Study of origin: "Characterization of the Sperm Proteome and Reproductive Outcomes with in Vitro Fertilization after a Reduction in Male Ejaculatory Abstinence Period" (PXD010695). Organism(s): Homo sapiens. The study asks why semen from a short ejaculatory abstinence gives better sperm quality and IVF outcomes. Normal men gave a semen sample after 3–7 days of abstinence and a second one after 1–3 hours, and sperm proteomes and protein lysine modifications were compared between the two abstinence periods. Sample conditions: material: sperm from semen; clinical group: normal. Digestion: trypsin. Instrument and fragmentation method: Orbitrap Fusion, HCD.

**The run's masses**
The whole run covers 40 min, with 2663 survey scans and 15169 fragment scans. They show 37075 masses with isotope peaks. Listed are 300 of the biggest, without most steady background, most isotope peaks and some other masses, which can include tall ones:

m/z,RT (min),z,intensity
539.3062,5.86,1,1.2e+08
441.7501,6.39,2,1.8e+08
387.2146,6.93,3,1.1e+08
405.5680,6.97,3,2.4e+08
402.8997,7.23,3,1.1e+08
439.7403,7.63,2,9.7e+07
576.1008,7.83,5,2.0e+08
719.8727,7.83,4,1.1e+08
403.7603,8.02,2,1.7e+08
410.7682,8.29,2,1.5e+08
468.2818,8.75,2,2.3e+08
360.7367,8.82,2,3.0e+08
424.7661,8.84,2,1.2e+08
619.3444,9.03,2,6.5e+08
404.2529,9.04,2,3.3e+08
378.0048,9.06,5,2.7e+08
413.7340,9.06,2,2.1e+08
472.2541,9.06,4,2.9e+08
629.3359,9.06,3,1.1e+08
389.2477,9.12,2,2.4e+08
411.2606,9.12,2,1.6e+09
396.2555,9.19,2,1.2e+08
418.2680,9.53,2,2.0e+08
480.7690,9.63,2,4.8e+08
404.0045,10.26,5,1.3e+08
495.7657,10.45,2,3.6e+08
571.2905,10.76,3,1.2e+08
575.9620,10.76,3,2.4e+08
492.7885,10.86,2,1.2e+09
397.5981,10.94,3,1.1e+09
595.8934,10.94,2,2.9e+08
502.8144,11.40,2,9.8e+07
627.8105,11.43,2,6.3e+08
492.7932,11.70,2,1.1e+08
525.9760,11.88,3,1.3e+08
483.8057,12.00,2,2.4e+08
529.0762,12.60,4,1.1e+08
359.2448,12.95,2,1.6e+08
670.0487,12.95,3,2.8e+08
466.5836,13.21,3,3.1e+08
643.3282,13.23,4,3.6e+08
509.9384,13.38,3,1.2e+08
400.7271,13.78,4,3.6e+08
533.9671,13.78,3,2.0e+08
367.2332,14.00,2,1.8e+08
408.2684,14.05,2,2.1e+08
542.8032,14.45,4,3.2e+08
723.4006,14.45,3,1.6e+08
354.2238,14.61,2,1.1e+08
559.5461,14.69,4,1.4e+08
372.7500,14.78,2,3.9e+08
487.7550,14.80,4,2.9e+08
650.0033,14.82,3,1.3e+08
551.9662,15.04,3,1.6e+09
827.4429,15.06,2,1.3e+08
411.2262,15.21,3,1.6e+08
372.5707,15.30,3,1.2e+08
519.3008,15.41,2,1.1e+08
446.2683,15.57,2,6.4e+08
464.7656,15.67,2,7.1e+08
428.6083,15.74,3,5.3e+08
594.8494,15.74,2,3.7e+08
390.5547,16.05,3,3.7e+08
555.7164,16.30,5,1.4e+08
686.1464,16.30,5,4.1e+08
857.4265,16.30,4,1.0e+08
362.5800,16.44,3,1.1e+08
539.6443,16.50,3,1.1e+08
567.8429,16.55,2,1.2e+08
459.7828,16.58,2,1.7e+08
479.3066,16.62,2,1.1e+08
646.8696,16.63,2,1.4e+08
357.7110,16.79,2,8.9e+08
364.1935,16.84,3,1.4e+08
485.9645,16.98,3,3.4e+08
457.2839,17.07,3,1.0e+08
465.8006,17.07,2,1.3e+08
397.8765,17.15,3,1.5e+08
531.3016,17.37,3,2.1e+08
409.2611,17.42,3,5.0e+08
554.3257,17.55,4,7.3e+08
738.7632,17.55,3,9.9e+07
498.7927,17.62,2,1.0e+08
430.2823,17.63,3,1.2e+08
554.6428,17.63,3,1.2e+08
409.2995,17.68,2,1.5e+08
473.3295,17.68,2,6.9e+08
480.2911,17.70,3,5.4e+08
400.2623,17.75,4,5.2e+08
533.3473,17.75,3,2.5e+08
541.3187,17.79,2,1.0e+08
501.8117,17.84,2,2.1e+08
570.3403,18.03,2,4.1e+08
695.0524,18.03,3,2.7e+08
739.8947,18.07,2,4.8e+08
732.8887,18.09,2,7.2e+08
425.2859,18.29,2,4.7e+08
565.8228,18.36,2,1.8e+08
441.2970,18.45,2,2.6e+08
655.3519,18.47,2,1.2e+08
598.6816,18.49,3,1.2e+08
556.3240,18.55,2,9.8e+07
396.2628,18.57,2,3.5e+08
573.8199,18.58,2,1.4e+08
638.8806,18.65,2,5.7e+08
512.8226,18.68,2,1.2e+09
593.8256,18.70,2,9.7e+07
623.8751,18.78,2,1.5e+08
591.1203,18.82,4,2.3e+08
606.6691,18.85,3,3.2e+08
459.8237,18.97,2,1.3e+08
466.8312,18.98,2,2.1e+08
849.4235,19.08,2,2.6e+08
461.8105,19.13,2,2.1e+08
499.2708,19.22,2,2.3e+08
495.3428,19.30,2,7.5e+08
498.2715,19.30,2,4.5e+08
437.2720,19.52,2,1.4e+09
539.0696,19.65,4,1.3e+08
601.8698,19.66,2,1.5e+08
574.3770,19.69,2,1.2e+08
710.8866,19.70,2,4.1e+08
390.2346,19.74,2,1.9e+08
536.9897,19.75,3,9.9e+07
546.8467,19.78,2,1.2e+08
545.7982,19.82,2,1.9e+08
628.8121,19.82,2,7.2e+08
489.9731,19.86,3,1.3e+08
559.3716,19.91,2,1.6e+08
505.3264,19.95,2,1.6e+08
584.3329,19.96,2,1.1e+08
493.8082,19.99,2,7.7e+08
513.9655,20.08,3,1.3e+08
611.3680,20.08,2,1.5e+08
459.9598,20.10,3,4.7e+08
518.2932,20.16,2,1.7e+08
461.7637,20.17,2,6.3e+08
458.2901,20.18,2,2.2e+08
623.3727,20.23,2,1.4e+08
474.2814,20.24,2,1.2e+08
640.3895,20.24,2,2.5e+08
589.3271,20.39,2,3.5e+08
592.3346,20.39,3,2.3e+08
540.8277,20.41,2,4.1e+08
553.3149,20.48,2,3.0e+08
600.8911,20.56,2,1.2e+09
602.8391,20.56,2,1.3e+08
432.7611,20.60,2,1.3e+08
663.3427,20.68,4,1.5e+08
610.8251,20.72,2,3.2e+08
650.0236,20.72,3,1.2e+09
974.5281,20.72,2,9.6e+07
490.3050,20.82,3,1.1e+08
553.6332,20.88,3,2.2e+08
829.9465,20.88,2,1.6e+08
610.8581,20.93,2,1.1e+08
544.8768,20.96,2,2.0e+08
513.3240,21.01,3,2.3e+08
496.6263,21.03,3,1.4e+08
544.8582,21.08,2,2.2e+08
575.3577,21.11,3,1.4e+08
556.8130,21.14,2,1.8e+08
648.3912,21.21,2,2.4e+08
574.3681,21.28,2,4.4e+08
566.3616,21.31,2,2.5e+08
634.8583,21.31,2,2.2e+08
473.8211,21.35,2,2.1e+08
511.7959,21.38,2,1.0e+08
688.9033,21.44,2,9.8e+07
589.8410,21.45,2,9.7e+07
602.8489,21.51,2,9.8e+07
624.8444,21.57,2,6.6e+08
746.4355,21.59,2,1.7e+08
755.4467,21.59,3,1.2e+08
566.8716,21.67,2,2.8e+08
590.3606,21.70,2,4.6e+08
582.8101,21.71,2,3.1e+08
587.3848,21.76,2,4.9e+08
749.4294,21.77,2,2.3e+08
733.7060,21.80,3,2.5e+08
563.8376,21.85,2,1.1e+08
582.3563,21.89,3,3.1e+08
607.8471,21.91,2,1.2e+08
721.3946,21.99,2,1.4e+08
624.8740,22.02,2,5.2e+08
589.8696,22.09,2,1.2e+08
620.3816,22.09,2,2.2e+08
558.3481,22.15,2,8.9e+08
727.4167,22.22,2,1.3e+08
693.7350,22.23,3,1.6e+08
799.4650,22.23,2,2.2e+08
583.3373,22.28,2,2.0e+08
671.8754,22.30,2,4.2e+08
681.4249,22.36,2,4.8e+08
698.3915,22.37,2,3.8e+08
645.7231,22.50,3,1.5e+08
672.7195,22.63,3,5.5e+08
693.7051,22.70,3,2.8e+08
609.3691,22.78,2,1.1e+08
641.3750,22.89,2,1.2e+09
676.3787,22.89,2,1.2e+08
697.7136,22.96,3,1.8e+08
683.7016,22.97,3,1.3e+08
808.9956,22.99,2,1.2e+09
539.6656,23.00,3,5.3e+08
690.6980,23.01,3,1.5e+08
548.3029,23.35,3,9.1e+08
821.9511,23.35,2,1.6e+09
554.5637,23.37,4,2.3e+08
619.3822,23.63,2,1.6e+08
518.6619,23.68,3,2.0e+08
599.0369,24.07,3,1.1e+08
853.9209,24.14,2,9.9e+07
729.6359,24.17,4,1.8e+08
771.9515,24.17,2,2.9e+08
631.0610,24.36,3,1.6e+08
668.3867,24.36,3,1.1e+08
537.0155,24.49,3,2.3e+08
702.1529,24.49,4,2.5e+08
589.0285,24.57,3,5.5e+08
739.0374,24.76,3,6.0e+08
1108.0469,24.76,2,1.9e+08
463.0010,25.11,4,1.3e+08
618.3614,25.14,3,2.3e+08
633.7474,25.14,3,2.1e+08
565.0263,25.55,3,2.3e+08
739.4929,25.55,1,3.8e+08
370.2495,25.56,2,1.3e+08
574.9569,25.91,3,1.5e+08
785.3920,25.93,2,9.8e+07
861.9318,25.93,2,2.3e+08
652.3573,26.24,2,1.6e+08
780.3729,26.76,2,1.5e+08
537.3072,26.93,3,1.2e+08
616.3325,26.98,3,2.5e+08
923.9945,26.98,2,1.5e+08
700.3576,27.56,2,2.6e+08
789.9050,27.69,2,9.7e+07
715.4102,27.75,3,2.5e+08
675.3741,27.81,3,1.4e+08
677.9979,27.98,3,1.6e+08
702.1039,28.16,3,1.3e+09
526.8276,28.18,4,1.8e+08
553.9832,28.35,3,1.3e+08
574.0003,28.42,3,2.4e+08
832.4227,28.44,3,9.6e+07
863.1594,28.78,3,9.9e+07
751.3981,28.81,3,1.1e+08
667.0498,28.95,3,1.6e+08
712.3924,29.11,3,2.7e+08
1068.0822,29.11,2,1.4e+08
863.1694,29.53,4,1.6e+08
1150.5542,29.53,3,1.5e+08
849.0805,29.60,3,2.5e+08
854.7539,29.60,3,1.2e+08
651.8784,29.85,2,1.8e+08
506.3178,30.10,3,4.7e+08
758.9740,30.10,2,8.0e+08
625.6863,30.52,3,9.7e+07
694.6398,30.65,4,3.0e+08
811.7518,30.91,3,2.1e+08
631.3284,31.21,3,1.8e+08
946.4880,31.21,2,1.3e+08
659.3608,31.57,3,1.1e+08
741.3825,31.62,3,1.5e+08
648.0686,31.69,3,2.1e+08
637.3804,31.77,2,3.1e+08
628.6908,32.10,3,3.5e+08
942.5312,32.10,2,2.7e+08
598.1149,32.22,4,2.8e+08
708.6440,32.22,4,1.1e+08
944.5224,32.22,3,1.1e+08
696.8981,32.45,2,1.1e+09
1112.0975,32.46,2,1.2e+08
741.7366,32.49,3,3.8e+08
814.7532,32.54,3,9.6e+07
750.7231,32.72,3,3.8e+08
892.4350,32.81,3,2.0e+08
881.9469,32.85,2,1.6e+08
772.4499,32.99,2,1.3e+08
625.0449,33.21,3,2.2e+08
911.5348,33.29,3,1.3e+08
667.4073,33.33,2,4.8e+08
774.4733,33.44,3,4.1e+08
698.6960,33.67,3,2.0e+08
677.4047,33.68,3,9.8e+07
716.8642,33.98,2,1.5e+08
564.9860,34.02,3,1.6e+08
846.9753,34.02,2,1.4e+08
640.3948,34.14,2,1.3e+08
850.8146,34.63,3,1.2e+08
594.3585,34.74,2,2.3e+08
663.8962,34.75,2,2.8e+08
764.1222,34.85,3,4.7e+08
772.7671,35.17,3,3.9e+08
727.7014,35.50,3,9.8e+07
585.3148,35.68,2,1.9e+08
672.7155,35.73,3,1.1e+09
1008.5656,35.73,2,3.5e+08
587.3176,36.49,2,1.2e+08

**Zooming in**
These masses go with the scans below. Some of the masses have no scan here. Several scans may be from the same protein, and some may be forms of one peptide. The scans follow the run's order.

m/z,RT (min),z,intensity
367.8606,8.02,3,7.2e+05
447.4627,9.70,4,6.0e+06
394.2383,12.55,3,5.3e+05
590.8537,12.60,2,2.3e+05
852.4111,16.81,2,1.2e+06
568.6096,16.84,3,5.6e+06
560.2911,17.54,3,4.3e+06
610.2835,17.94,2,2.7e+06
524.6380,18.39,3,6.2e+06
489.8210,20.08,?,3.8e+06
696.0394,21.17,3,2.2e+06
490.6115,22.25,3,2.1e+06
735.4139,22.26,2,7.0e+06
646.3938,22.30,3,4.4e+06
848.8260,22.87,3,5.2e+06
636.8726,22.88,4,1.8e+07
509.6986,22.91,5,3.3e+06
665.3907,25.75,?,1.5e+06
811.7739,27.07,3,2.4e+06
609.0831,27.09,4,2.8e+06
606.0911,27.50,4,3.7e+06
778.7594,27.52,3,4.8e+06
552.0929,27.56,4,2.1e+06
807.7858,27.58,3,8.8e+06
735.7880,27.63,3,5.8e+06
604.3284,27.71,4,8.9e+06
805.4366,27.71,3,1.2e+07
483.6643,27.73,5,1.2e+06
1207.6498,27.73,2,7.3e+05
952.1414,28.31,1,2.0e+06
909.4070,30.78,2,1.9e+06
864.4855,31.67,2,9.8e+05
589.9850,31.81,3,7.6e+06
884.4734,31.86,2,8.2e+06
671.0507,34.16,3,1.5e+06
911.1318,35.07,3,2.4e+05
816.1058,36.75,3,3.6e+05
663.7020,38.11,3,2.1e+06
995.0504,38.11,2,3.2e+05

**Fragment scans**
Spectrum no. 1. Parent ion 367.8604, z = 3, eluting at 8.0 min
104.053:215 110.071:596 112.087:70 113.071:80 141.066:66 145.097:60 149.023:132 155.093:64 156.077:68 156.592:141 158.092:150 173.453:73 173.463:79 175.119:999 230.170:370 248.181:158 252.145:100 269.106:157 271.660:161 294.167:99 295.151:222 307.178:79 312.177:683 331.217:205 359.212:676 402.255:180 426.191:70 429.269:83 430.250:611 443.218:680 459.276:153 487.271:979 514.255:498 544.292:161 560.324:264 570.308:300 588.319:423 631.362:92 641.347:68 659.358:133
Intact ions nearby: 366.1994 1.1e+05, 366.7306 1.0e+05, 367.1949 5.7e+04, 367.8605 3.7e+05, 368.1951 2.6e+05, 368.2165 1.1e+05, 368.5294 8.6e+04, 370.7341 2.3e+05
Peak annotations: 175.119 (y1 +R); 312.177 (y2 +H); 156.592 (y2++); 443.218 (y3 +M); 514.255 (y4 +A); 359.212 (b1 +(+229.16)-E); 430.250 (b2 +A); 487.271 (b3 +G); 588.319 (b4 +T); 659.358 (b5 +A); 158.092 (y1-NH3); 294.167 (y2-H2O); 295.151 (y2-NH3); 426.191 (y3-NH3); 570.308 (b4-H2O); 641.347 (b5-H2O); 331.217 (a1); 402.255 (a2); 459.276 (a3); 560.324 (a4); 631.362 (a5); 269.106 (int(MH)); 104.053 (imm. M); 110.071 (imm. H); 112.087 (imm. R-NH3); 230.170 (whole tag)
Ranking:
* (+229.16)-EAGTAMHR - 99%
Source protein: BBSome complex member BBS1 (BBS1, Q8NFJ9)

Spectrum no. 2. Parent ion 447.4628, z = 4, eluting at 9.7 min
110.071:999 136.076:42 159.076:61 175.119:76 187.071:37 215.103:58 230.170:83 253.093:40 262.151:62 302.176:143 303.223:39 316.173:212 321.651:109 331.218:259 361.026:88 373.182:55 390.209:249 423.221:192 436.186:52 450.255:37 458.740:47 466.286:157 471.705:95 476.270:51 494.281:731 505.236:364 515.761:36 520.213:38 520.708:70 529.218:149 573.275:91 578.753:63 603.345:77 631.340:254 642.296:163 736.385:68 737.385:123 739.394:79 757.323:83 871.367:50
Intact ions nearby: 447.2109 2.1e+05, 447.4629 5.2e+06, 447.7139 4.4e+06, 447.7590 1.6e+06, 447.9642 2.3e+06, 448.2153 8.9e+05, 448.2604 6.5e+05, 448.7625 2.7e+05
Peak annotations: no assignments
Ranking: none found

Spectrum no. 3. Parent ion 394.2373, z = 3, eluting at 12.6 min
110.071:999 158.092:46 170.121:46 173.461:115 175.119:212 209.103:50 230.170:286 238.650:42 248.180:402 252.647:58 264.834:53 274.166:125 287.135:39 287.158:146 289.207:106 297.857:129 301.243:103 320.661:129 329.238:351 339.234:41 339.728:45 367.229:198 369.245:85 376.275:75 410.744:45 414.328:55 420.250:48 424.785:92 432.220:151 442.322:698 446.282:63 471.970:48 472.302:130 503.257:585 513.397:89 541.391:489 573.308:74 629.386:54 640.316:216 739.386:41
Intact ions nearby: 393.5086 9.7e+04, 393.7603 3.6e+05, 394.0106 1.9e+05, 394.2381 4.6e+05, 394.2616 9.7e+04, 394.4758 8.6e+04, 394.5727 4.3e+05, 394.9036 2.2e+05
Peak annotations: 175.119 (y1 +R); 432.220 (y3 +QE); 503.257 (y4 +A); 640.316 (y5 +H); 320.661 (y5++); 739.386 (y6 +V); 329.238 (b1 +(+229.16)-V); 442.322 (b2 +L); 541.391 (b3 +V); 339.728 (b4++ +H); 158.092 (y1-NH3); 287.135 (y2-NH3); 301.243 (a1); 414.328 (a2); 513.397 (a3); 209.103 (int(HA)); 110.071 (imm. H); 230.170 (whole tag)
Ranking:
* (+229.16)-VLVHAQER - 99%
Source protein: NBPF family member NBPF26 (NBPF26, B4DH59) (or a close relative)

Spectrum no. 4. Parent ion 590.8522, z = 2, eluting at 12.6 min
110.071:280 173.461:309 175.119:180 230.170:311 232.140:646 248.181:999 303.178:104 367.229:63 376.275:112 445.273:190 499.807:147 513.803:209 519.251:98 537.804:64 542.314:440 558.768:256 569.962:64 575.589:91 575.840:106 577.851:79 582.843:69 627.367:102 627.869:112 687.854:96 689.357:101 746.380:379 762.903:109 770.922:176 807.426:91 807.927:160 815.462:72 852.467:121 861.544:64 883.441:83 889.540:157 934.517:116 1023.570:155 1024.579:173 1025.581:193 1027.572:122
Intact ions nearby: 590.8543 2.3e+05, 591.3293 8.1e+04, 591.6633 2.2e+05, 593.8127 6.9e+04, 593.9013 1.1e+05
Peak annotations: 175.119 (y1 +R); 852.467 (y7); 110.071 (imm. H); 230.170 (whole tag)
Ranking:
* (+229.16)-VLVHAQER - 90%
Source protein: NBPF family member NBPF26 (NBPF26, B4DH59) (or a close relative)

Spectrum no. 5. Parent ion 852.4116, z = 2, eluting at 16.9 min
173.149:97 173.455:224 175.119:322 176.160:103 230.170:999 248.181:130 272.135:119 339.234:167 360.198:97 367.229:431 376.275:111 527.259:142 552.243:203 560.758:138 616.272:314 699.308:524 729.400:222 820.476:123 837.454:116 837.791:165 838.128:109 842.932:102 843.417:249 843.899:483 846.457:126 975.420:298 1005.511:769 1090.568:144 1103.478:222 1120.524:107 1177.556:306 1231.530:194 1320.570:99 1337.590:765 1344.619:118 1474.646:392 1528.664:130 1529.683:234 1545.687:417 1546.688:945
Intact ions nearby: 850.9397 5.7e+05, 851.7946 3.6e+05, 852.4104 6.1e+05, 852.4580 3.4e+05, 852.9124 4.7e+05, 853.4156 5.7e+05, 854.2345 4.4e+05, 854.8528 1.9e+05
Peak annotations: 175.119 (y1 +R); 360.198 (y3 +AN); 729.400 (y6 +QQL); 1005.511 (y8 +FE); 1177.556 (y10 +GD); 1337.590 (y11 +C(+57.02)); 367.229 (b1 +(+229.16)-H); 527.259 (b2 +C(+57.02)); 699.308 (b4 +GD); 975.420 (b6 +FE); 1103.478 (b7 +Q); 552.243 (b7++); 1231.530 (b8 +Q); 616.272 (b8++); 1344.619 (b9 +L); 272.135 (y2-NH3); 1320.570 (y11-NH3); 339.234 (a1); 843.899 (precursor-NH3++); 230.170 (whole tag)
Ranking:
* (+229.16)-HC(+57.02)GDFEQQLANR - 99%
Source protein: Conserved oligomeric Golgi complex subunit 7 (COG7, P83436)

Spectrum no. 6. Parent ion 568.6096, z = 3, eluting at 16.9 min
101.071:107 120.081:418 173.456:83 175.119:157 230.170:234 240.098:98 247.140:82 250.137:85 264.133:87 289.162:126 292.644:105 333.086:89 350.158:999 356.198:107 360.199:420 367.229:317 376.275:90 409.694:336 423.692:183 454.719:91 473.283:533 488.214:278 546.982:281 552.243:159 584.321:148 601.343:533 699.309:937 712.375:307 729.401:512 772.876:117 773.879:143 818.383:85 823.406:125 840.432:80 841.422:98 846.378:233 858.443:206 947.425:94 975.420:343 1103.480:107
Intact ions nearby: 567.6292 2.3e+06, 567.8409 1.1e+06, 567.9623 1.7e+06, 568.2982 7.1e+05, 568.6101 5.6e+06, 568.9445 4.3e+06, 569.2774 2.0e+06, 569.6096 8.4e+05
Same neutral mass as scan 5, in a different charge state and at about the same time. The peaks in common include scan 5's b1, b4, b6, b7, b7++, y1, y3 and y6.
Peak annotations: 175.119 (y1 +R); 289.162 (y2 +N); 360.199 (y3 +A); 473.283 (y4 +L); 601.343 (y5 +Q); 729.401 (y6 +Q); 858.443 (y7 +E); 367.229 (b1 +(+229.16)-H); 264.133 (b2++ +C(+57.02)); 292.644 (b3++ +G); 699.309 (b4 +D); 350.158 (b4++); 846.378 (b5 +F); 423.692 (b5++); 975.420 (b6 +E); 488.214 (b6++); 1103.480 (b7 +Q); 552.243 (b7++); 712.375 (y6-NH3); 840.432 (y7-H2O); 841.422 (y7-NH3); 818.383 (a5); 947.425 (a6); 333.086 (int(C(+57.02)GD)); 101.071 (imm. Q); 120.081 (imm. F); 230.170 (whole tag)
Ranking:
* (+229.16)-HC(+57.02)GDFEQQLANR - 99%
Source protein: Conserved oligomeric Golgi complex subunit 7 (COG7, P83436)

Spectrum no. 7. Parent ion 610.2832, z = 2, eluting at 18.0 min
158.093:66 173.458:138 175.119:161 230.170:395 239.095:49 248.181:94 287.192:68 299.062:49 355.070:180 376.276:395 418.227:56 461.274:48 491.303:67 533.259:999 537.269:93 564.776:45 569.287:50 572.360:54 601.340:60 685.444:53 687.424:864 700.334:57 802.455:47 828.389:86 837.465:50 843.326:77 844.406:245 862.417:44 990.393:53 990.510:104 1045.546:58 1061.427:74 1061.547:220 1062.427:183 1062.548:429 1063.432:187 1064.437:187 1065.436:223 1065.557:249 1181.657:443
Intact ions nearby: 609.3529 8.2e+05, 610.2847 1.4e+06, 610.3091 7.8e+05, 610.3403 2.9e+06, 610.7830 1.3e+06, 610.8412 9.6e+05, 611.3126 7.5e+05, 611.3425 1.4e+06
Peak annotations: 175.119 (y1 +R); 843.326 (y6); 537.269 (b2 +(+229.16)-FC(+57.02)); 700.334 (b3 +Y); 828.389 (b4 +Q); 158.093 (y1-NH3); 230.170 (whole tag)
Ranking:
* (+229.16)-FC(+57.02)YQC(+57.02)GR - 90%
Source protein: Ankyrin repeat and MYND domain-containing protein 1 (ANKMY1, Q9P2S6)

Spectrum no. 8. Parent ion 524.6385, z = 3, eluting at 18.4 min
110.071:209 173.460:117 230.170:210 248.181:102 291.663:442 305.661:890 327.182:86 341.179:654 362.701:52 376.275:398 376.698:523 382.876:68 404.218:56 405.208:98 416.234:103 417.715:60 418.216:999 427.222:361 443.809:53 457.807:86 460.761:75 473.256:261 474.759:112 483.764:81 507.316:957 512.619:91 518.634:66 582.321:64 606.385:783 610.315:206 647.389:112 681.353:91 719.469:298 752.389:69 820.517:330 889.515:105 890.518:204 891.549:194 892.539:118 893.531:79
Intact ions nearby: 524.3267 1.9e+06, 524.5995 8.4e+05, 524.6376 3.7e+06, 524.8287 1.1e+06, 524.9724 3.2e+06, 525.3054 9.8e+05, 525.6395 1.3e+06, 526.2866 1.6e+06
Peak annotations: 376.275 (y1 +K(+229.16)); 507.316 (y2 +M); 606.385 (y3 +V); 719.469 (y4 +L); 820.517 (y5 +T); 891.549 (y6 +A); 416.234 (b2 +(+229.16)-AD); 473.256 (b3 +G); 610.315 (b4 +H); 305.661 (b4++); 681.353 (b5 +A); 341.179 (b5++); 752.389 (b6 +A); 376.698 (b6++); 427.222 (b7++ +T); 483.764 (b8++ +L); 418.216 (b7-H2O++); 474.759 (b8-H2O++); 582.321 (a4); 518.634 (precursor-H2O+++); 110.071 (imm. H); 230.170 (whole tag)
Ranking:
* (+229.16)-ADGHAATLVMK(+229.16) - 99%
Source protein: Conserved oligomeric Golgi complex subunit 7 (COG7, P83436)

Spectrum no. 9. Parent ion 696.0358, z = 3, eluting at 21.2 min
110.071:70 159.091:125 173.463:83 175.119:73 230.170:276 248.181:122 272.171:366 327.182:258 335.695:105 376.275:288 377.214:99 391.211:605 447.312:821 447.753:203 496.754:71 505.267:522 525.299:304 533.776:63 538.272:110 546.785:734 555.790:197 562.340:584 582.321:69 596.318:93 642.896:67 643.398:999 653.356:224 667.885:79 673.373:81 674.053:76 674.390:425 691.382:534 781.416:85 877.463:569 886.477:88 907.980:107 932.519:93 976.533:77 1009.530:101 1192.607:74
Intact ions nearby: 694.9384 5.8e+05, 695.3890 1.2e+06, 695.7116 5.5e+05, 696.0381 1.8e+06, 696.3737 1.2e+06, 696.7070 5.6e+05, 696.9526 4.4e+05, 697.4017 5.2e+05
Peak annotations: 376.275 (y1 +K(+229.16)); 447.312 (y2 +A); 562.340 (y3 +N(+0.98)); 691.382 (y4 +E); 877.463 (y5 +W); 976.533 (y6 +V); 1192.607 (y8 +DT); 525.299 (b3 +(+229.16)-ASH); 653.356 (b4 +Q); 327.182 (b4++); 781.416 (b5 +Q); 391.211 (b5++); 447.753 (b6++ +L); 1009.530 (b7 +D); 505.267 (b7++); 555.790 (b8++ +T); 673.373 (y4-H2O); 496.754 (b7-NH3++); 546.785 (b8-H2O++); 596.318 (b9-H2O++); 110.071 (imm. H); 159.091 (imm. W); 230.170 (whole tag)
Ranking:
* (+229.16)-ASHQQLDTVWEN(+0.98)AK(+229.16) - 99%
Source protein: Ecto-ADP-ribosyltransferase 3 (ART3, Q13508)

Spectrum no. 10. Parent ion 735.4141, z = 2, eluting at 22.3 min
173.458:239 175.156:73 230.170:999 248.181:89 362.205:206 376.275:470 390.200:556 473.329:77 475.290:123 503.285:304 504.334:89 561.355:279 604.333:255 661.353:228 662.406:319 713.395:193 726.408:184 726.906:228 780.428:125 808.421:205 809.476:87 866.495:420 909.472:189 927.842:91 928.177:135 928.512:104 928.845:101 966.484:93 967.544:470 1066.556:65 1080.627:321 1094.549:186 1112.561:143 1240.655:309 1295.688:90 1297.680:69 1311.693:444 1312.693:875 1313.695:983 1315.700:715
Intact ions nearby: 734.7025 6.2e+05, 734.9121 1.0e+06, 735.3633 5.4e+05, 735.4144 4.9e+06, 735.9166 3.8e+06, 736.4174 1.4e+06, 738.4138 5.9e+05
Peak annotations: 376.275 (y1 +K(+229.16)); 504.334 (y2 +Q); 561.355 (y3 +G); 662.406 (y4 +T); 809.476 (y5 +F); 866.495 (y6 +G); 967.544 (y7 +T); 1080.627 (y8 +L); 390.200 (b1 +(+229.16)-C(+57.02)); 503.285 (b2 +L); 604.333 (b3 +T); 661.353 (b4 +G); 808.421 (b5 +F); 909.472 (b6 +T); 966.484 (b7 +G); 1094.549 (b8 +Q); 362.205 (a1); 475.290 (a2); 780.428 (a5); 1066.556 (a8); 726.408 (precursor-H2O++); 726.906 (precursor-NH3++); 230.170 (whole tag)
Ranking:
* (+229.16)-C(+57.02)LTGFTGQK(+229.16) - 99%
Source protein: NBPF family member NBPF26 (NBPF26, B4DH59) (or a close relative)

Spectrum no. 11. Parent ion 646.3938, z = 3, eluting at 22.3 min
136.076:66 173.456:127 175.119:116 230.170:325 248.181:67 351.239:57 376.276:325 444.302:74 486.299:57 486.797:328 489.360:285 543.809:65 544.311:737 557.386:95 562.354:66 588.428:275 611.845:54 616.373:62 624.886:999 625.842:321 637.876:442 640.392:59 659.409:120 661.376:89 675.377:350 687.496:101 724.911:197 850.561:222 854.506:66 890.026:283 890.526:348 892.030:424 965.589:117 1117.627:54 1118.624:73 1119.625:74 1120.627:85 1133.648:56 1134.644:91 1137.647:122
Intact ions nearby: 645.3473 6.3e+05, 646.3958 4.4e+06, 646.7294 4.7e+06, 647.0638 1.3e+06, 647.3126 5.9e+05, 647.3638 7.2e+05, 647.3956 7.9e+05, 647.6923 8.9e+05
Peak annotations: 376.276 (y1 +K(+229.16)); 489.360 (y2 +L); 588.428 (y3 +V); 687.496 (y4 +V); 850.561 (y5 +Y); 965.589 (y6 +D); 351.239 (b2++ +(+229.16)-NK(+229.16)); 486.797 (b5++ +VGD); 544.311 (b6++ +D); 625.842 (b7++ +Y); 675.377 (b8++ +V); 724.911 (b9++ +V); 1119.625 (y8-H2O); 640.392 (precursor-H2O+++); 136.076 (imm. Y); 230.170 (whole tag); 1120.627 (y8-H2O isotope)
Ranking:
* (+229.16)-NK(+229.16)VGDDYVVLK(+229.16) - 99%
Source protein: Matrix-remodeling-associated protein 5 (MXRA5, Q9NR99)

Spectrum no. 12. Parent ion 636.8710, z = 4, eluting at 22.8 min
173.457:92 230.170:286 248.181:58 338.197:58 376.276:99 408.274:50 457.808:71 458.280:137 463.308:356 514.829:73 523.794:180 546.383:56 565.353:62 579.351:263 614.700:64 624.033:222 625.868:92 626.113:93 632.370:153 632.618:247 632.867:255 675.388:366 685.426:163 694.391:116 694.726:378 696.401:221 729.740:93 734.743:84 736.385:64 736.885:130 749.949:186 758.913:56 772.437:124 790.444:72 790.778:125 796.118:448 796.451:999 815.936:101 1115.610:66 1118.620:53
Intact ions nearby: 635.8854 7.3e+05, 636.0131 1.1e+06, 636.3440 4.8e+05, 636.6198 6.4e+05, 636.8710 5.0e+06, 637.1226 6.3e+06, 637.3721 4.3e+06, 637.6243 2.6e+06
Peak annotations: 376.276 (y1 +K(+229.16)); 463.308 (y2 +S); 675.388 (y4 +PD); 338.197 (y4++); 523.794 (y7++ +TNR); 694.391 (y10++ +IVE); 758.913 (y11++ +E); 815.936 (y12++ +N); 696.401 (y14+++ +K(+229.16)V); 734.743 (y15+++ +D); 458.280 (b2 +(+229.16)-ID); 408.274 (b3++ +K(+229.16)); 457.808 (b4++ +V); 514.829 (b5++ +N); 579.351 (b6++ +E); 685.426 (b8++ +IV); 749.949 (b9++ +E); 624.033 (b12+++ +TNR); 694.726 (b14+++ +PD); 632.370 (precursor-H2O++++); 632.618 (precursor-NH3++++); 230.170 (whole tag); 632.867 (precursor-NH3++++ isotope)
Ranking:
* (+229.16)-IDK(+229.16)VNEIVETNRPDSK(+229.16) - 99%
Source protein: 26S proteasome non-ATPase regulatory subunit 6 (PSMD6, Q15008)

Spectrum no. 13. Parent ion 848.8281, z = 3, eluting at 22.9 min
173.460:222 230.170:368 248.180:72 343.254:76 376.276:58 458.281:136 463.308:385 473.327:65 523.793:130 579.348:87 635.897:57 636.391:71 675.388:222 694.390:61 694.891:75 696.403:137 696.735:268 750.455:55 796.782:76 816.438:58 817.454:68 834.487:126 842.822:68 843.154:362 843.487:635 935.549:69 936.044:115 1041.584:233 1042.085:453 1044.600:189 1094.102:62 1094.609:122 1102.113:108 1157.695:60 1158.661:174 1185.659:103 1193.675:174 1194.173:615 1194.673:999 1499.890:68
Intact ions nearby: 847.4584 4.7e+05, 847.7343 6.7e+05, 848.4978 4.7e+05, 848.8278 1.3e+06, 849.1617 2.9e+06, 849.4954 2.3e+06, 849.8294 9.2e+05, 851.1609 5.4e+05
Same neutral mass as scan 12, in a different charge state and at about the same time. The peaks in common include scan 12's b2, b6++, y1, y2, y4, y7++, y10++ and y14+++.
Peak annotations: 376.276 (y1 +K(+229.16)); 463.308 (y2 +S); 675.388 (y4 +PD); 523.793 (y7++ +TNR); 694.390 (y10++ +IVE); 696.403 (y14+++); 343.254 (b1 +(+229.16)-I); 458.281 (b2 +D); 1157.695 (b6); 579.348 (b6++); 635.897 (b7++ +I); 935.549 (b12++); 1041.584 (b14++ +PD); 842.822 (precursor-H2O+++); 843.154 (precursor-NH3+++); 230.170 (whole tag); 694.891 (y10++ isotope); 696.735 (y14+++ isotope); 843.487 (precursor-NH3+++ isotope); 936.044 (b12++ isotope); 1042.085 (b14++ isotope)
Ranking:
* (+229.16)-IDK(+229.16)VNEIVETNRPDSK(+229.16) - 99%
Source protein: 26S proteasome non-ATPase regulatory subunit 6 (PSMD6, Q15008)

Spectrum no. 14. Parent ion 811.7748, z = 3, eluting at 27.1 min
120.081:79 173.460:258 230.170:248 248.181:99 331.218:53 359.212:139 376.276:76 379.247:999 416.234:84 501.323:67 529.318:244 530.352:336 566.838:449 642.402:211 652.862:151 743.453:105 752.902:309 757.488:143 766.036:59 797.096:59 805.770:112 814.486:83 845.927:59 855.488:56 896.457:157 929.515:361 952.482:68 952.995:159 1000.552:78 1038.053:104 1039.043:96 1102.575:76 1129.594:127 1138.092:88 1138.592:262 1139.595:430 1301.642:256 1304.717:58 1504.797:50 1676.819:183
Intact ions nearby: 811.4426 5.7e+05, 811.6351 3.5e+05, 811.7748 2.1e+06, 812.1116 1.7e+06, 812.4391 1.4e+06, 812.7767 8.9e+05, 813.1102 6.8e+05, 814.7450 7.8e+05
Peak annotations: 376.276 (y1 +K(+229.16)); 530.352 (y3 +PG); 757.488 (y5 +AR); 379.247 (y5++); 566.838 (y8++ +FID); 1304.717 (y10 +GD); 652.862 (y10++); 1504.797 (y12 +AE); 752.902 (y12++); 845.927 (y14++ +AD); 896.457 (y15++ +T); 952.995 (y16++ +I); 1038.053 (y18++ +GL); 359.212 (b1 +(+229.16)-E); 416.234 (b2 +G); 529.318 (b3 +L); 642.402 (b4 +I); 743.453 (b5 +T); 814.486 (b6 +A); 929.515 (b7 +D); 1000.552 (b8 +A); 1129.594 (b9 +E); 1301.642 (b11 +GD); 1676.819 (b14 +FID); 952.482 (b16++ +AR); 855.488 (y6-NH3); 331.218 (a1); 501.323 (a3); 805.770 (precursor-H2O+++); 120.081 (imm. F); 230.170 (whole tag)
Ranking:
* (+229.16)-EGLITADAEGDFIDARPGK(+229.16) - 99%
Source protein: Solute carrier organic anion transporter family member 6A1 (SLCO6A1, Q86UG4)

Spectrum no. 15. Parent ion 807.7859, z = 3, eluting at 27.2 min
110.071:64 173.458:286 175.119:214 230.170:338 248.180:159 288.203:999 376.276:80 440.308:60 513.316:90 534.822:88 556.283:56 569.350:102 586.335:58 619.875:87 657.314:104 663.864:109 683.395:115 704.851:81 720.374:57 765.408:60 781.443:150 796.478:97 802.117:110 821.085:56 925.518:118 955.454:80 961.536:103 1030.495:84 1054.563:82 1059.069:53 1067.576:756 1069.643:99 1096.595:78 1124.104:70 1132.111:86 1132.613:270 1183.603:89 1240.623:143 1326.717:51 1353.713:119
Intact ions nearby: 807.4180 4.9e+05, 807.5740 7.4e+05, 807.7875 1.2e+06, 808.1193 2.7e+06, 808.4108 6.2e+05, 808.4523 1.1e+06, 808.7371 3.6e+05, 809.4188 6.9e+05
Peak annotations: 175.119 (y1 +R); 288.203 (y2 +L); 534.822 (y7++); 619.875 (y9++ +GL); 440.308 (b2 +(+229.16)-PL); 569.350 (b3 +E); 683.395 (b4 +N); 796.478 (b5 +L); 925.518 (b6 +E); 1054.563 (b7 +E); 1183.603 (b8 +E); 1240.623 (b9 +G); 1353.713 (b10 +L); 961.536 (b13++ +PK(+229.16)N); 1067.576 (b15++ +PD); 1059.069 (b15-NH3++); 802.117 (precursor-NH3+++); 781.443 (int(PK(+229.16)NPD)); 230.170 (whole tag)
Ranking:
* (+229.16)-PLENLEEEGLPK(+229.16)NPDLR - 99%
Source protein: 26S proteasome non-ATPase regulatory subunit 6 (PSMD6, Q15008)

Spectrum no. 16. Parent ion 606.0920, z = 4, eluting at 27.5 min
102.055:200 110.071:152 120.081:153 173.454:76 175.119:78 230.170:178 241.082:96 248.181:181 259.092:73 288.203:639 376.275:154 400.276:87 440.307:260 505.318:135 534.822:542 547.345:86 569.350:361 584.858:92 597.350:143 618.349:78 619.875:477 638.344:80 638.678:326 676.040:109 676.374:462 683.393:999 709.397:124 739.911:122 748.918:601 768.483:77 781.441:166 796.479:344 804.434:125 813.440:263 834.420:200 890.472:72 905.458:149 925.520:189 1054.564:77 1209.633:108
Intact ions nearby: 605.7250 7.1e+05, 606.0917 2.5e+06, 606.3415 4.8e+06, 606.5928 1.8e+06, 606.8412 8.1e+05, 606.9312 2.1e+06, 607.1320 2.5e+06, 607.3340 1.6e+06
The same neutral mass as scan 15, in a different charge state and at about the same time. Shared peaks include that scan's b4, b5, b6, b7, y1, y2, y7++ and y9++.
Peak annotations: 175.119 (y1 +R); 288.203 (y2 +L); 534.822 (y7++); 619.875 (y9++ +GL); 748.918 (y11++ +EE); 813.440 (y12++ +E); 440.307 (b2 +(+229.16)-PL); 569.350 (b3 +E); 683.393 (b4 +N); 796.479 (b5 +L); 925.520 (b6 +E); 1054.564 (b7 +E); 739.911 (y11-H2O++); 804.434 (y12-H2O++); 768.483 (a5); 241.082 (int(EE-H2O)); 259.092 (int(EE)); 781.441 (int(PK(+229.16)NPD)); 102.055 (imm. E); 230.170 (whole tag)
Ranking:
* (+229.16)-PLENLEEEGLPK(+229.16)NPDLR - 99%
Source protein: 26S proteasome non-ATPase regulatory subunit 6 (PSMD6, Q15008)

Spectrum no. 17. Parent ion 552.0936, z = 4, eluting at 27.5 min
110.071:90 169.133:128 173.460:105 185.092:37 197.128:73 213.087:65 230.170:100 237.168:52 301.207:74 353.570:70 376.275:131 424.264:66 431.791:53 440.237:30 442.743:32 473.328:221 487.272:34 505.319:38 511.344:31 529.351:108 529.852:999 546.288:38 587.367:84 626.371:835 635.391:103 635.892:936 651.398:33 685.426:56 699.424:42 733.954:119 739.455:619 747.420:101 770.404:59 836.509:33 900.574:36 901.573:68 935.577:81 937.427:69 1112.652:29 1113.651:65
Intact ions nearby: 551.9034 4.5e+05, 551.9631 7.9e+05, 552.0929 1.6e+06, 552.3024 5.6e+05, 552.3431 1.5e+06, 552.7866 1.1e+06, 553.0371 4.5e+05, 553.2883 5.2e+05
Peak annotations: 376.275 (y1 +K(+229.16)); 505.319 (y2 +E); 431.791 (y3++ +K(+229.16)); 529.852 (y5++ +PV); 353.570 (y5+++); 587.367 (y6++ +D); 635.892 (y7++ +P); 424.264 (y7+++); 685.426 (y8++ +V); 733.954 (y9++ +P); 301.207 (b1 +(+229.16)-A); 511.344 (b3 +PL); 626.371 (b4 +D); 739.455 (b5 +I); 836.509 (b6 +P); 935.577 (b7 +V); 169.133 (int(PV-CO)); 185.092 (int(PD-CO)); 197.128 (int(PV)); 213.087 (int(PD)); 230.170 (whole tag)
Ranking:
* (+229.16)-APLDIPVPDPVK(+229.16)EK(+229.16) - 99%
Source protein: Proteasome activator complex subunit 1 (PSME1, Q06323)

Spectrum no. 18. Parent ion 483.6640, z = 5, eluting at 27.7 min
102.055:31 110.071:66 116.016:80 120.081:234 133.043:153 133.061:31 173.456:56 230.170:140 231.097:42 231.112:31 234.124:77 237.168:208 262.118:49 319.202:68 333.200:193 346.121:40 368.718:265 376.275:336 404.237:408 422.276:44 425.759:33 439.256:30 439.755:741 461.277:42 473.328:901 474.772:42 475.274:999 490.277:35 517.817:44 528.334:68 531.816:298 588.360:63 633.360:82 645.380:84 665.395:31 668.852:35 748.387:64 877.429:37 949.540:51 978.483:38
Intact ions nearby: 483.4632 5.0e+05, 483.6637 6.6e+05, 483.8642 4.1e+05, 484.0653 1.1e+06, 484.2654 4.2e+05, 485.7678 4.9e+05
Peak annotations: 376.275 (y1 +K(+229.16)); 473.328 (y2 +P); 237.168 (y2++); 633.360 (y3 +C(+57.02)); 748.387 (y4 +D); 877.429 (y5 +E); 978.483 (y6 +T); 528.334 (b3 +(+229.16)-VQA); 665.395 (b4 +H); 333.200 (b4++); 368.718 (b5++ +A); 404.237 (b6++ +A); 439.755 (b7++ +A); 949.540 (b8 +A); 475.274 (b8++); 531.816 (b9++ +L); 588.360 (b10++ +I); 645.380 (b11++ +N); 231.097 (int(TE)); 234.124 (int(NF-CO)); 262.118 (int(NF)); 102.055 (imm. E); 110.071 (imm. H); 120.081 (imm. F); 133.043 (imm. C(cam)); 230.170 (whole tag)
Ranking:
* (+229.16)-VQAHAAAALINFTEDC(+57.02)PK(+229.16) - 99%
Source protein: Importin-5 (IPO5, O00410)

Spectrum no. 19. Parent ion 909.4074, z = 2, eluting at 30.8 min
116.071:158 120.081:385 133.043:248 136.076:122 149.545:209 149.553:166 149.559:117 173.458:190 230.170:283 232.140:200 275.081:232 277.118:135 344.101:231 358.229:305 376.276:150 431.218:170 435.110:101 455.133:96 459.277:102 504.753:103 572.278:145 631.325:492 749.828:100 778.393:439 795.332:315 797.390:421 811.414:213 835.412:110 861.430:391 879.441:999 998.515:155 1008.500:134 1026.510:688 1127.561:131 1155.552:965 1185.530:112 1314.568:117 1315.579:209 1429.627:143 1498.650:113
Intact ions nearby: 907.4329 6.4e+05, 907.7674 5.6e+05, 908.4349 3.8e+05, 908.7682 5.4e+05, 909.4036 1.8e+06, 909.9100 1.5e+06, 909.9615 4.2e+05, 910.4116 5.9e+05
Peak annotations: 116.071 (y1 +P); 358.229 (b1 +(+229.16)-Q); 459.277 (b2 +T); 631.325 (b4 +GD); 778.393 (b5 +F); 879.441 (b6 +T); 1026.510 (b7 +F); 1155.552 (b8 +E); 1315.579 (b9 +C(+57.02)); 1429.627 (b10 +N); 861.430 (b6-H2O); 1008.500 (b7-H2O); 998.515 (a7); 1127.561 (a8); 275.081 (int(C(+57.02)N)); 277.118 (int(FE)); 435.110 (int(C(+57.02)NC(+57.02))); 120.081 (imm. F); 133.043 (imm. C(cam)); 230.170 (whole tag)
Ranking:
* (+229.16)-QTGDFTFEC(+57.02)NC(+57.02)LP - 99%
Source protein: NBPF family member NBPF26 (NBPF26, B4DH59) (or a close relative)

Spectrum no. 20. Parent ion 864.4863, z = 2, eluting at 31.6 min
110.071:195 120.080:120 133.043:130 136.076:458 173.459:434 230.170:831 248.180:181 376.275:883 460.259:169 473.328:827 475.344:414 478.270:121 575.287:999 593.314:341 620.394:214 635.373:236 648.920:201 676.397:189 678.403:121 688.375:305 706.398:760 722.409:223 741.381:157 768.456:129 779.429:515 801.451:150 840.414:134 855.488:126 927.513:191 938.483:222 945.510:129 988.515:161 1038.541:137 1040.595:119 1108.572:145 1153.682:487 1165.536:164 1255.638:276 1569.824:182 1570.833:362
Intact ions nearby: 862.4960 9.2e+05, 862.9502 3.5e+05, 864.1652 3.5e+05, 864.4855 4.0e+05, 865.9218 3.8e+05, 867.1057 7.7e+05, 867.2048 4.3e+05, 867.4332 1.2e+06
Peak annotations: 376.275 (y1 +K(+229.16)); 473.328 (y2 +P); 620.394 (y3 +F); 927.513 (y6 +GSY); 1040.595 (y7 +L); 1153.682 (y8 +L); 460.259 (b2 +(+229.16)-TE); 575.287 (b3 +N(+0.98)); 688.375 (b4 +L); 801.451 (b5 +L); 945.510 (b7 +GS); 1108.572 (b8 +Y); 1255.638 (b9 +F); 120.080 (imm. F); 136.076 (imm. Y); 230.170 (whole tag)
Ranking:
* (+229.16)-TEN(+0.98)LLGSYFPK(+229.16) - 99%
Source protein: Proteasome activator complex subunit 1 (PSME1, Q06323)

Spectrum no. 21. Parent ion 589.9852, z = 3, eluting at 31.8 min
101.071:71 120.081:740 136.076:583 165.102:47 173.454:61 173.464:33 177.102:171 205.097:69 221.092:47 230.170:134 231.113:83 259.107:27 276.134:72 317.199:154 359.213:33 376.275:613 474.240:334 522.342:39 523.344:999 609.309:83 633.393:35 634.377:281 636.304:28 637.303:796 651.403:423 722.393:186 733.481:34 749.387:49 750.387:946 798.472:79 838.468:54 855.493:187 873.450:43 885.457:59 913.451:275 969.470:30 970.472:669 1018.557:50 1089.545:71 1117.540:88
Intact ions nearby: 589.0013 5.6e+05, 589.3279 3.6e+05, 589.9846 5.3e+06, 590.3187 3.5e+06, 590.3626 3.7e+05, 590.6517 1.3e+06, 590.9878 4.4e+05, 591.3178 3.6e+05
Peak annotations: 376.275 (y1 +K(+229.16)); 523.344 (y2 +F); 651.403 (y3 +Q); 798.472 (y4 +F); 855.493 (y5 +G); 1018.557 (y6 +Y); 359.213 (b1 +(+229.16)-E); 474.240 (b2 +D); 637.303 (b3 +Y); 750.387 (b4 +I); 913.451 (b5 +Y); 970.472 (b6 +G); 1117.540 (b7 +F); 633.393 (y3-H2O); 634.377 (y3-NH3); 838.468 (y5-NH3); 609.309 (a3); 722.393 (a4); 885.457 (a5); 1089.545 (a7); 177.102 (int(GF-CO)); 205.097 (int(GF)); 221.092 (int(YG)); 276.134 (int(FQ)); 101.071 (imm. Q); 120.081 (imm. F); 136.076 (imm. Y); 230.170 (whole tag)
Ranking:
* (+229.16)-EDYIYGFQFK(+229.16) - 99%
Source protein: Ecto-ADP-ribosyltransferase 3 (ART3, Q13508)

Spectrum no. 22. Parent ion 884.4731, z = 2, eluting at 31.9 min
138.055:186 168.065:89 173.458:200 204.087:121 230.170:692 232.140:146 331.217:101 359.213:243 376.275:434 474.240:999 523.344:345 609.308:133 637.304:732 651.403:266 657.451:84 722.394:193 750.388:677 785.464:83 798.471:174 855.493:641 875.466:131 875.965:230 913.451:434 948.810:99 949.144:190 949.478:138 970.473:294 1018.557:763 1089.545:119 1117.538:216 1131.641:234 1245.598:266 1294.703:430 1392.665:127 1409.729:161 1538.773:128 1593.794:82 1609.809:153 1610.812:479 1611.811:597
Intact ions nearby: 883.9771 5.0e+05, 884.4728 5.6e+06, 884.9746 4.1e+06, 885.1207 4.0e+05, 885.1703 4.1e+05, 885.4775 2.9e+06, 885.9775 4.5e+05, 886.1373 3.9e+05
The same neutral mass as scan 21, in a different charge state and at about the same time. Shared peaks include scan 21's b6, b7, y1, y2, y3, y4, y5 and y6.
Peak annotations: 376.275 (y1 +K(+229.16)); 523.344 (y2 +F); 651.403 (y3 +Q); 798.471 (y4 +F); 855.493 (y5 +G); 1018.557 (y6 +Y); 1131.641 (y7 +I); 1294.703 (y8 +Y); 1409.729 (y9 +D); 359.213 (b1 +(+229.16)-E); 474.240 (b2 +D); 637.304 (b3 +Y); 750.388 (b4 +I); 913.451 (b5 +Y); 970.473 (b6 +G); 1117.538 (b7 +F); 1245.598 (b8 +Q); 1392.665 (b9 +F); 331.217 (a1); 609.308 (a3); 722.394 (a4); 1089.545 (a7); 875.466 (precursor-H2O++); 875.965 (precursor-NH3++); 230.170 (whole tag)
Ranking:
* (+229.16)-EDYIYGFQFK(+229.16) - 99%
Source protein: Ecto-ADP-ribosyltransferase 3 (ART3, Q13508)

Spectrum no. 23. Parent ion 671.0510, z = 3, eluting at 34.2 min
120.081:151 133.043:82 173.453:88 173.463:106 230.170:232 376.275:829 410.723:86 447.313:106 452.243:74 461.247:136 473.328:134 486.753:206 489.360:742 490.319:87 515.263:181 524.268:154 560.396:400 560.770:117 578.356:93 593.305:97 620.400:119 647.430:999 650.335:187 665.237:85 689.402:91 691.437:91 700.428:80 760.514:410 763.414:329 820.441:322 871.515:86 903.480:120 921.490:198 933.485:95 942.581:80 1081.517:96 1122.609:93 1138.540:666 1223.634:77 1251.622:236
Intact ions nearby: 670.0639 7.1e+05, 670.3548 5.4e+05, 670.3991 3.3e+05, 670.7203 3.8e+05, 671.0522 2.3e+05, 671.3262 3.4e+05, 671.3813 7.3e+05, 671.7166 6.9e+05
Peak annotations: 376.275 (y1 +K(+229.16)); 489.360 (y2 +L); 560.396 (y3 +A); 647.430 (y4 +S); 760.514 (y5 +L); 650.335 (b4); 763.414 (b5 +L); 820.441 (b6 +G); 921.490 (b7 +T); 1081.517 (b8 +C(+57.02)); 1138.540 (b9 +G); 1251.622 (b10 +L); 903.480 (b7-H2O); 1223.634 (a10); 120.081 (imm. F); 133.043 (imm. C(cam)); 230.170 (whole tag)
Ranking:
* (+229.16)-FTN(+0.98)GLGTC(+57.02)GLLSALK(+229.16) - 95%
Source protein: Conserved oligomeric Golgi complex subunit 7 (COG7, P83436)

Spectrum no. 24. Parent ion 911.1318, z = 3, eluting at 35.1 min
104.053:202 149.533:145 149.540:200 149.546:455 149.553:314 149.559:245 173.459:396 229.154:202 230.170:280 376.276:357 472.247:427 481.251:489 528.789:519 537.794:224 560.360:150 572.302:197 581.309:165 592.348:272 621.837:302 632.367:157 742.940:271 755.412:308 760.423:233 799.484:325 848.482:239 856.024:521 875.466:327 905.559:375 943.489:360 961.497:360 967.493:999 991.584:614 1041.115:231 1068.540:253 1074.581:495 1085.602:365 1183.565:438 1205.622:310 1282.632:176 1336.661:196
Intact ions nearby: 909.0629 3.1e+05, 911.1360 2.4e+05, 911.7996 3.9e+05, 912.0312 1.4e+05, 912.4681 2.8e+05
Peak annotations: 376.276 (y1 +K(+229.16)); 592.348 (y3 +SE); 755.412 (y4 +Y); 967.493 (y6 +PD); 1068.540 (y7 +T); 1183.565 (y8 +D); 1282.632 (y9 +V); 632.367 (b4); 760.423 (b5 +Q); 961.497 (b7 +NS); 1074.581 (b8 +L); 1205.622 (b9 +M); 1336.661 (b10 +M); 943.489 (b7-H2O); 104.053 (imm. M); 230.170 (whole tag)
Ranking:
* (+229.16)-LTGMQNSLMMLVDTPDYSEK(+229.16) - 99%
Source protein: Conserved oligomeric Golgi complex subunit 7 (COG7, P83436)

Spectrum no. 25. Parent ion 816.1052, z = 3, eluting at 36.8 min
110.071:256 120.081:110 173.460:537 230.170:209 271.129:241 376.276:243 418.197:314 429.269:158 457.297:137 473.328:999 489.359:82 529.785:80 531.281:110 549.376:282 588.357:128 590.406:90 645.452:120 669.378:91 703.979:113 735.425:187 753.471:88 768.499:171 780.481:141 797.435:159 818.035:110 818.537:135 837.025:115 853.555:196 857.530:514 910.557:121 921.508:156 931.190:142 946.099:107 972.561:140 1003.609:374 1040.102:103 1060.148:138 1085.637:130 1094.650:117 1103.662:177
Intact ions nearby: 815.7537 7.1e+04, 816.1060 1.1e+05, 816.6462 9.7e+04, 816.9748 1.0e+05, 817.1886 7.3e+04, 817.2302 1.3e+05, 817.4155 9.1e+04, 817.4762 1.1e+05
Peak annotations: 376.276 (y1 +K(+229.16)); 489.359 (y2 +L); 590.406 (y3 +T); 753.471 (y4 +Y); 230.170 (whole tag)
Ranking:
* (+229.16)-DNPAEYASLM(+15.99)EILYTLK(+229.16) with an M+1 precursor - 60%
* another sequence or form - 40%
Source protein: Conserved oligomeric Golgi complex subunit 7 (COG7, P83436), if the peptide is right

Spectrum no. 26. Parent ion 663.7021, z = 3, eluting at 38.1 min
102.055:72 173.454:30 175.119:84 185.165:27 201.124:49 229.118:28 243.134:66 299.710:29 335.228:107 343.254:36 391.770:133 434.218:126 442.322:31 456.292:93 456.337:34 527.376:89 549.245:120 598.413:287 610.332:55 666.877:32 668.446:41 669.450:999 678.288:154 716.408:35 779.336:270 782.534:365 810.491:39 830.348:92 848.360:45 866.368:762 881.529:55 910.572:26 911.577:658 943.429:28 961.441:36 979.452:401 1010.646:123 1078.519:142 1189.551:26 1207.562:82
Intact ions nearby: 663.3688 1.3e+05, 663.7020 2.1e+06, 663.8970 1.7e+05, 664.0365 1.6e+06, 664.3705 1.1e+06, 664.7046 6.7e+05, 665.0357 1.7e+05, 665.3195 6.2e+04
Peak annotations: 175.119 (y1 +R); 434.218 (y3 +C(+57.02)V); 549.245 (y4 +D); 678.288 (y5 +E); 779.336 (y6 +T); 866.368 (y7 +S); 979.452 (y8 +L); 1078.519 (y9 +V); 1207.562 (y10 +E); 343.254 (b1 +(+229.16)-I); 456.337 (b2 +L); 527.376 (b3 +A); 598.413 (b4 +A); 669.450 (b5 +A); 782.534 (b6 +I); 911.577 (b7 +E); 1010.646 (b8 +V); 848.360 (y7-H2O); 961.441 (y8-H2O); 1189.551 (y10-H2O); 201.124 (int(LS)); 229.118 (int(EV)); 243.134 (int(IE)); 102.055 (imm. E)
Ranking:
* (+229.16)-ILAAAIEVLSTEDC(+57.02)VR - 99%
Source protein: Probable proline--tRNA ligase, mitochondrial (PARS2, Q7L3T8)

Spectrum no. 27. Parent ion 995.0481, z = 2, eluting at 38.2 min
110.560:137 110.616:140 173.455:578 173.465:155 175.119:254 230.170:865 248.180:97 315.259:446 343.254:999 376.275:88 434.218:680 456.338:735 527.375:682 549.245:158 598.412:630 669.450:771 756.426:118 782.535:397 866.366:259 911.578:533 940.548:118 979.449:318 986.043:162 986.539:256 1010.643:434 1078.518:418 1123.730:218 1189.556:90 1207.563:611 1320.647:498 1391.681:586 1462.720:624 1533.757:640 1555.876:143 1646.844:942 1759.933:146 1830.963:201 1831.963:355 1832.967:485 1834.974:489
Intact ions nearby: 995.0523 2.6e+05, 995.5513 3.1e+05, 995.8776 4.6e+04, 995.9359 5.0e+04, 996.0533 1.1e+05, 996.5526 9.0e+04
The same neutral mass as scan 26, in a different charge state and at about the same time. Shared peaks include scan 26's b8, y1, y3, y4, y7, y8, y9 and y10.
Peak annotations: 175.119 (y1 +R); 434.218 (y3 +C(+57.02)V); 549.245 (y4 +D); 866.366 (y7 +STE); 979.449 (y8 +L); 1078.518 (y9 +V); 1207.563 (y10 +E); 1320.647 (y11 +I); 1391.681 (y12 +A); 1462.720 (y13 +A); 1533.757 (y14 +A); 1646.844 (y15 +L); 343.254 (b1 +(+229.16)-I); 456.338 (b2 +L); 527.375 (b3 +A); 598.412 (b4 +A); 669.450 (b5 +A); 782.535 (b6 +I); 911.578 (b7 +E); 1010.643 (b8 +V); 1123.730 (b9 +L); 1555.876 (b13); 1189.556 (y10-H2O); 315.259 (a1); 986.043 (precursor-H2O++); 986.539 (precursor-NH3++); 230.170 (whole tag)
Ranking:
* (+229.16)-ILAAAIEVLSTEDC(+57.02)VR - 99%
Source protein: Probable proline--tRNA ligase, mitochondrial (PARS2, Q7L3T8)

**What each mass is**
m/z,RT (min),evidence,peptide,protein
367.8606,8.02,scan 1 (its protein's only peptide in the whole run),(+229.16)-EAGTAMHR,BBS1 (rests on one peptide)
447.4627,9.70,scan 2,unknown,-
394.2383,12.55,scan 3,(+229.16)-VLVHAQER,NBPF26 (or a close relative)
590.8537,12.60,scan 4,(+229.16)-VLVHAQER,NBPF26 (or a close relative)
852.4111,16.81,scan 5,(+229.16)-HC(+57.02)GDFEQQLANR,COG7
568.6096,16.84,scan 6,(+229.16)-HC(+57.02)GDFEQQLANR,COG7
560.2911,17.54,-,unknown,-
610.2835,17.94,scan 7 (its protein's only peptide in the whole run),(+229.16)-FC(+57.02)YQC(+57.02)GR,ANKMY1 (rests on one peptide)
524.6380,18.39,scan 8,(+229.16)-ADGHAATLVMK(+229.16),COG7
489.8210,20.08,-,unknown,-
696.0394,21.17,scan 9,(+229.16)-ASHQQLDTVWEN(+0.98)AK(+229.16),ART3
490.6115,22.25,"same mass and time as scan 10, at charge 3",(+229.16)-C(+57.02)LTGFTGQK(+229.16),NBPF26 (or a close relative)
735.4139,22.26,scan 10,(+229.16)-C(+57.02)LTGFTGQK(+229.16),NBPF26 (or a close relative)
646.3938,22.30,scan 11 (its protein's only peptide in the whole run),(+229.16)-NK(+229.16)VGDDYVVLK(+229.16),MXRA5 (rests on one peptide)
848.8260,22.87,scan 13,(+229.16)-IDK(+229.16)VNEIVETNRPDSK(+229.16),PSMD6
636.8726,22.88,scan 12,(+229.16)-IDK(+229.16)VNEIVETNRPDSK(+229.16),PSMD6
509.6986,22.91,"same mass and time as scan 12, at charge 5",(+229.16)-IDK(+229.16)VNEIVETNRPDSK(+229.16),PSMD6
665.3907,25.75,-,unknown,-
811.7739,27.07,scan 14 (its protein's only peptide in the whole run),(+229.16)-EGLITADAEGDFIDARPGK(+229.16),SLCO6A1 (rests on one peptide)
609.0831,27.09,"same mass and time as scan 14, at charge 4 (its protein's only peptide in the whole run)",(+229.16)-EGLITADAEGDFIDARPGK(+229.16),SLCO6A1 (rests on one peptide)
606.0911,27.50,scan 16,(+229.16)-PLENLEEEGLPK(+229.16)NPDLR,PSMD6
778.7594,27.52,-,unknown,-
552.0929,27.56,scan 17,(+229.16)-APLDIPVPDPVK(+229.16)EK(+229.16),PSME1
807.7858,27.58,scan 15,(+229.16)-PLENLEEEGLPK(+229.16)NPDLR,PSMD6
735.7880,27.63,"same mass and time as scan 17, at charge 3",(+229.16)-APLDIPVPDPVK(+229.16)EK(+229.16),PSME1
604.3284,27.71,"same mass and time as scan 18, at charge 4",(+229.16)-VQAHAAAALINFTEDC(+57.02)PK(+229.16),IPO5
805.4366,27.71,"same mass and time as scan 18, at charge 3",(+229.16)-VQAHAAAALINFTEDC(+57.02)PK(+229.16),IPO5
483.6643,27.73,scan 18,(+229.16)-VQAHAAAALINFTEDC(+57.02)PK(+229.16),IPO5
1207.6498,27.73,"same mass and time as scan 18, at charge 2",(+229.16)-VQAHAAAALINFTEDC(+57.02)PK(+229.16),IPO5
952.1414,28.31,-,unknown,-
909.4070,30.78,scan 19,(+229.16)-QTGDFTFEC(+57.02)NC(+57.02)LP,NBPF26 (or a close relative)
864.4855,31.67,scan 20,(+229.16)-TEN(+0.98)LLGSYFPK(+229.16),PSME1
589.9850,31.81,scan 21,(+229.16)-EDYIYGFQFK(+229.16),ART3
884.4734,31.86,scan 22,(+229.16)-EDYIYGFQFK(+229.16),ART3
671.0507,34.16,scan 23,(+229.16)-FTN(+0.98)GLGTC(+57.02)GLLSALK(+229.16),COG7
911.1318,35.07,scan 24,(+229.16)-LTGMQNSLMMLVDTPDYSEK(+229.16),COG7
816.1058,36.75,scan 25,(+229.16)-DNPAEYASLM(+15.99)EILYTLK(+229.16) with an M+1 precursor (uncertain),"COG7, if the peptide is right"
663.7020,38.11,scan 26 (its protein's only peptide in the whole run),(+229.16)-ILAAAIEVLSTEDC(+57.02)VR,PARS2 (rests on one peptide)
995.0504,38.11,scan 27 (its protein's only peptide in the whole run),(+229.16)-ILAAAIEVLSTEDC(+57.02)VR,PARS2 (rests on one peptide)

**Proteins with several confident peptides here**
- Scans 3, 4, 10 and 19: 3 peptides of NBPF family member NBPF26 (NBPF26, B4DH59). These scans cover residues 170-178, 238-250 and 630-637 of its 1673 residues. Each could also come from a close relative.
- Scans 5, 6, 8, 23 and 24: 4 peptides of Conserved oligomeric Golgi complex subunit 7 (COG7, P83436). These scans cover residues 33-43, 154-173, 412-426 and 481-492 of its 770 residues. Scan 25 may belong here too.
- Scans 9, 21 and 22: 2 peptides of Ecto-ADP-ribosyltransferase 3 (ART3, Q13508). These scans cover residues 61-74 and 127-136 of its 389 residues.
- Scans 12, 13, 15 and 16: 2 peptides of 26S proteasome non-ATPase regulatory subunit 6 (PSMD6, Q15008). These scans cover residues 2-18 and 347-362 of its 389 residues.
- Scans 17 and 20: 2 peptides of Proteasome activator complex subunit 1 (PSME1, Q06323). These scans cover residues 25-35 and 59-72 of its 249 residues.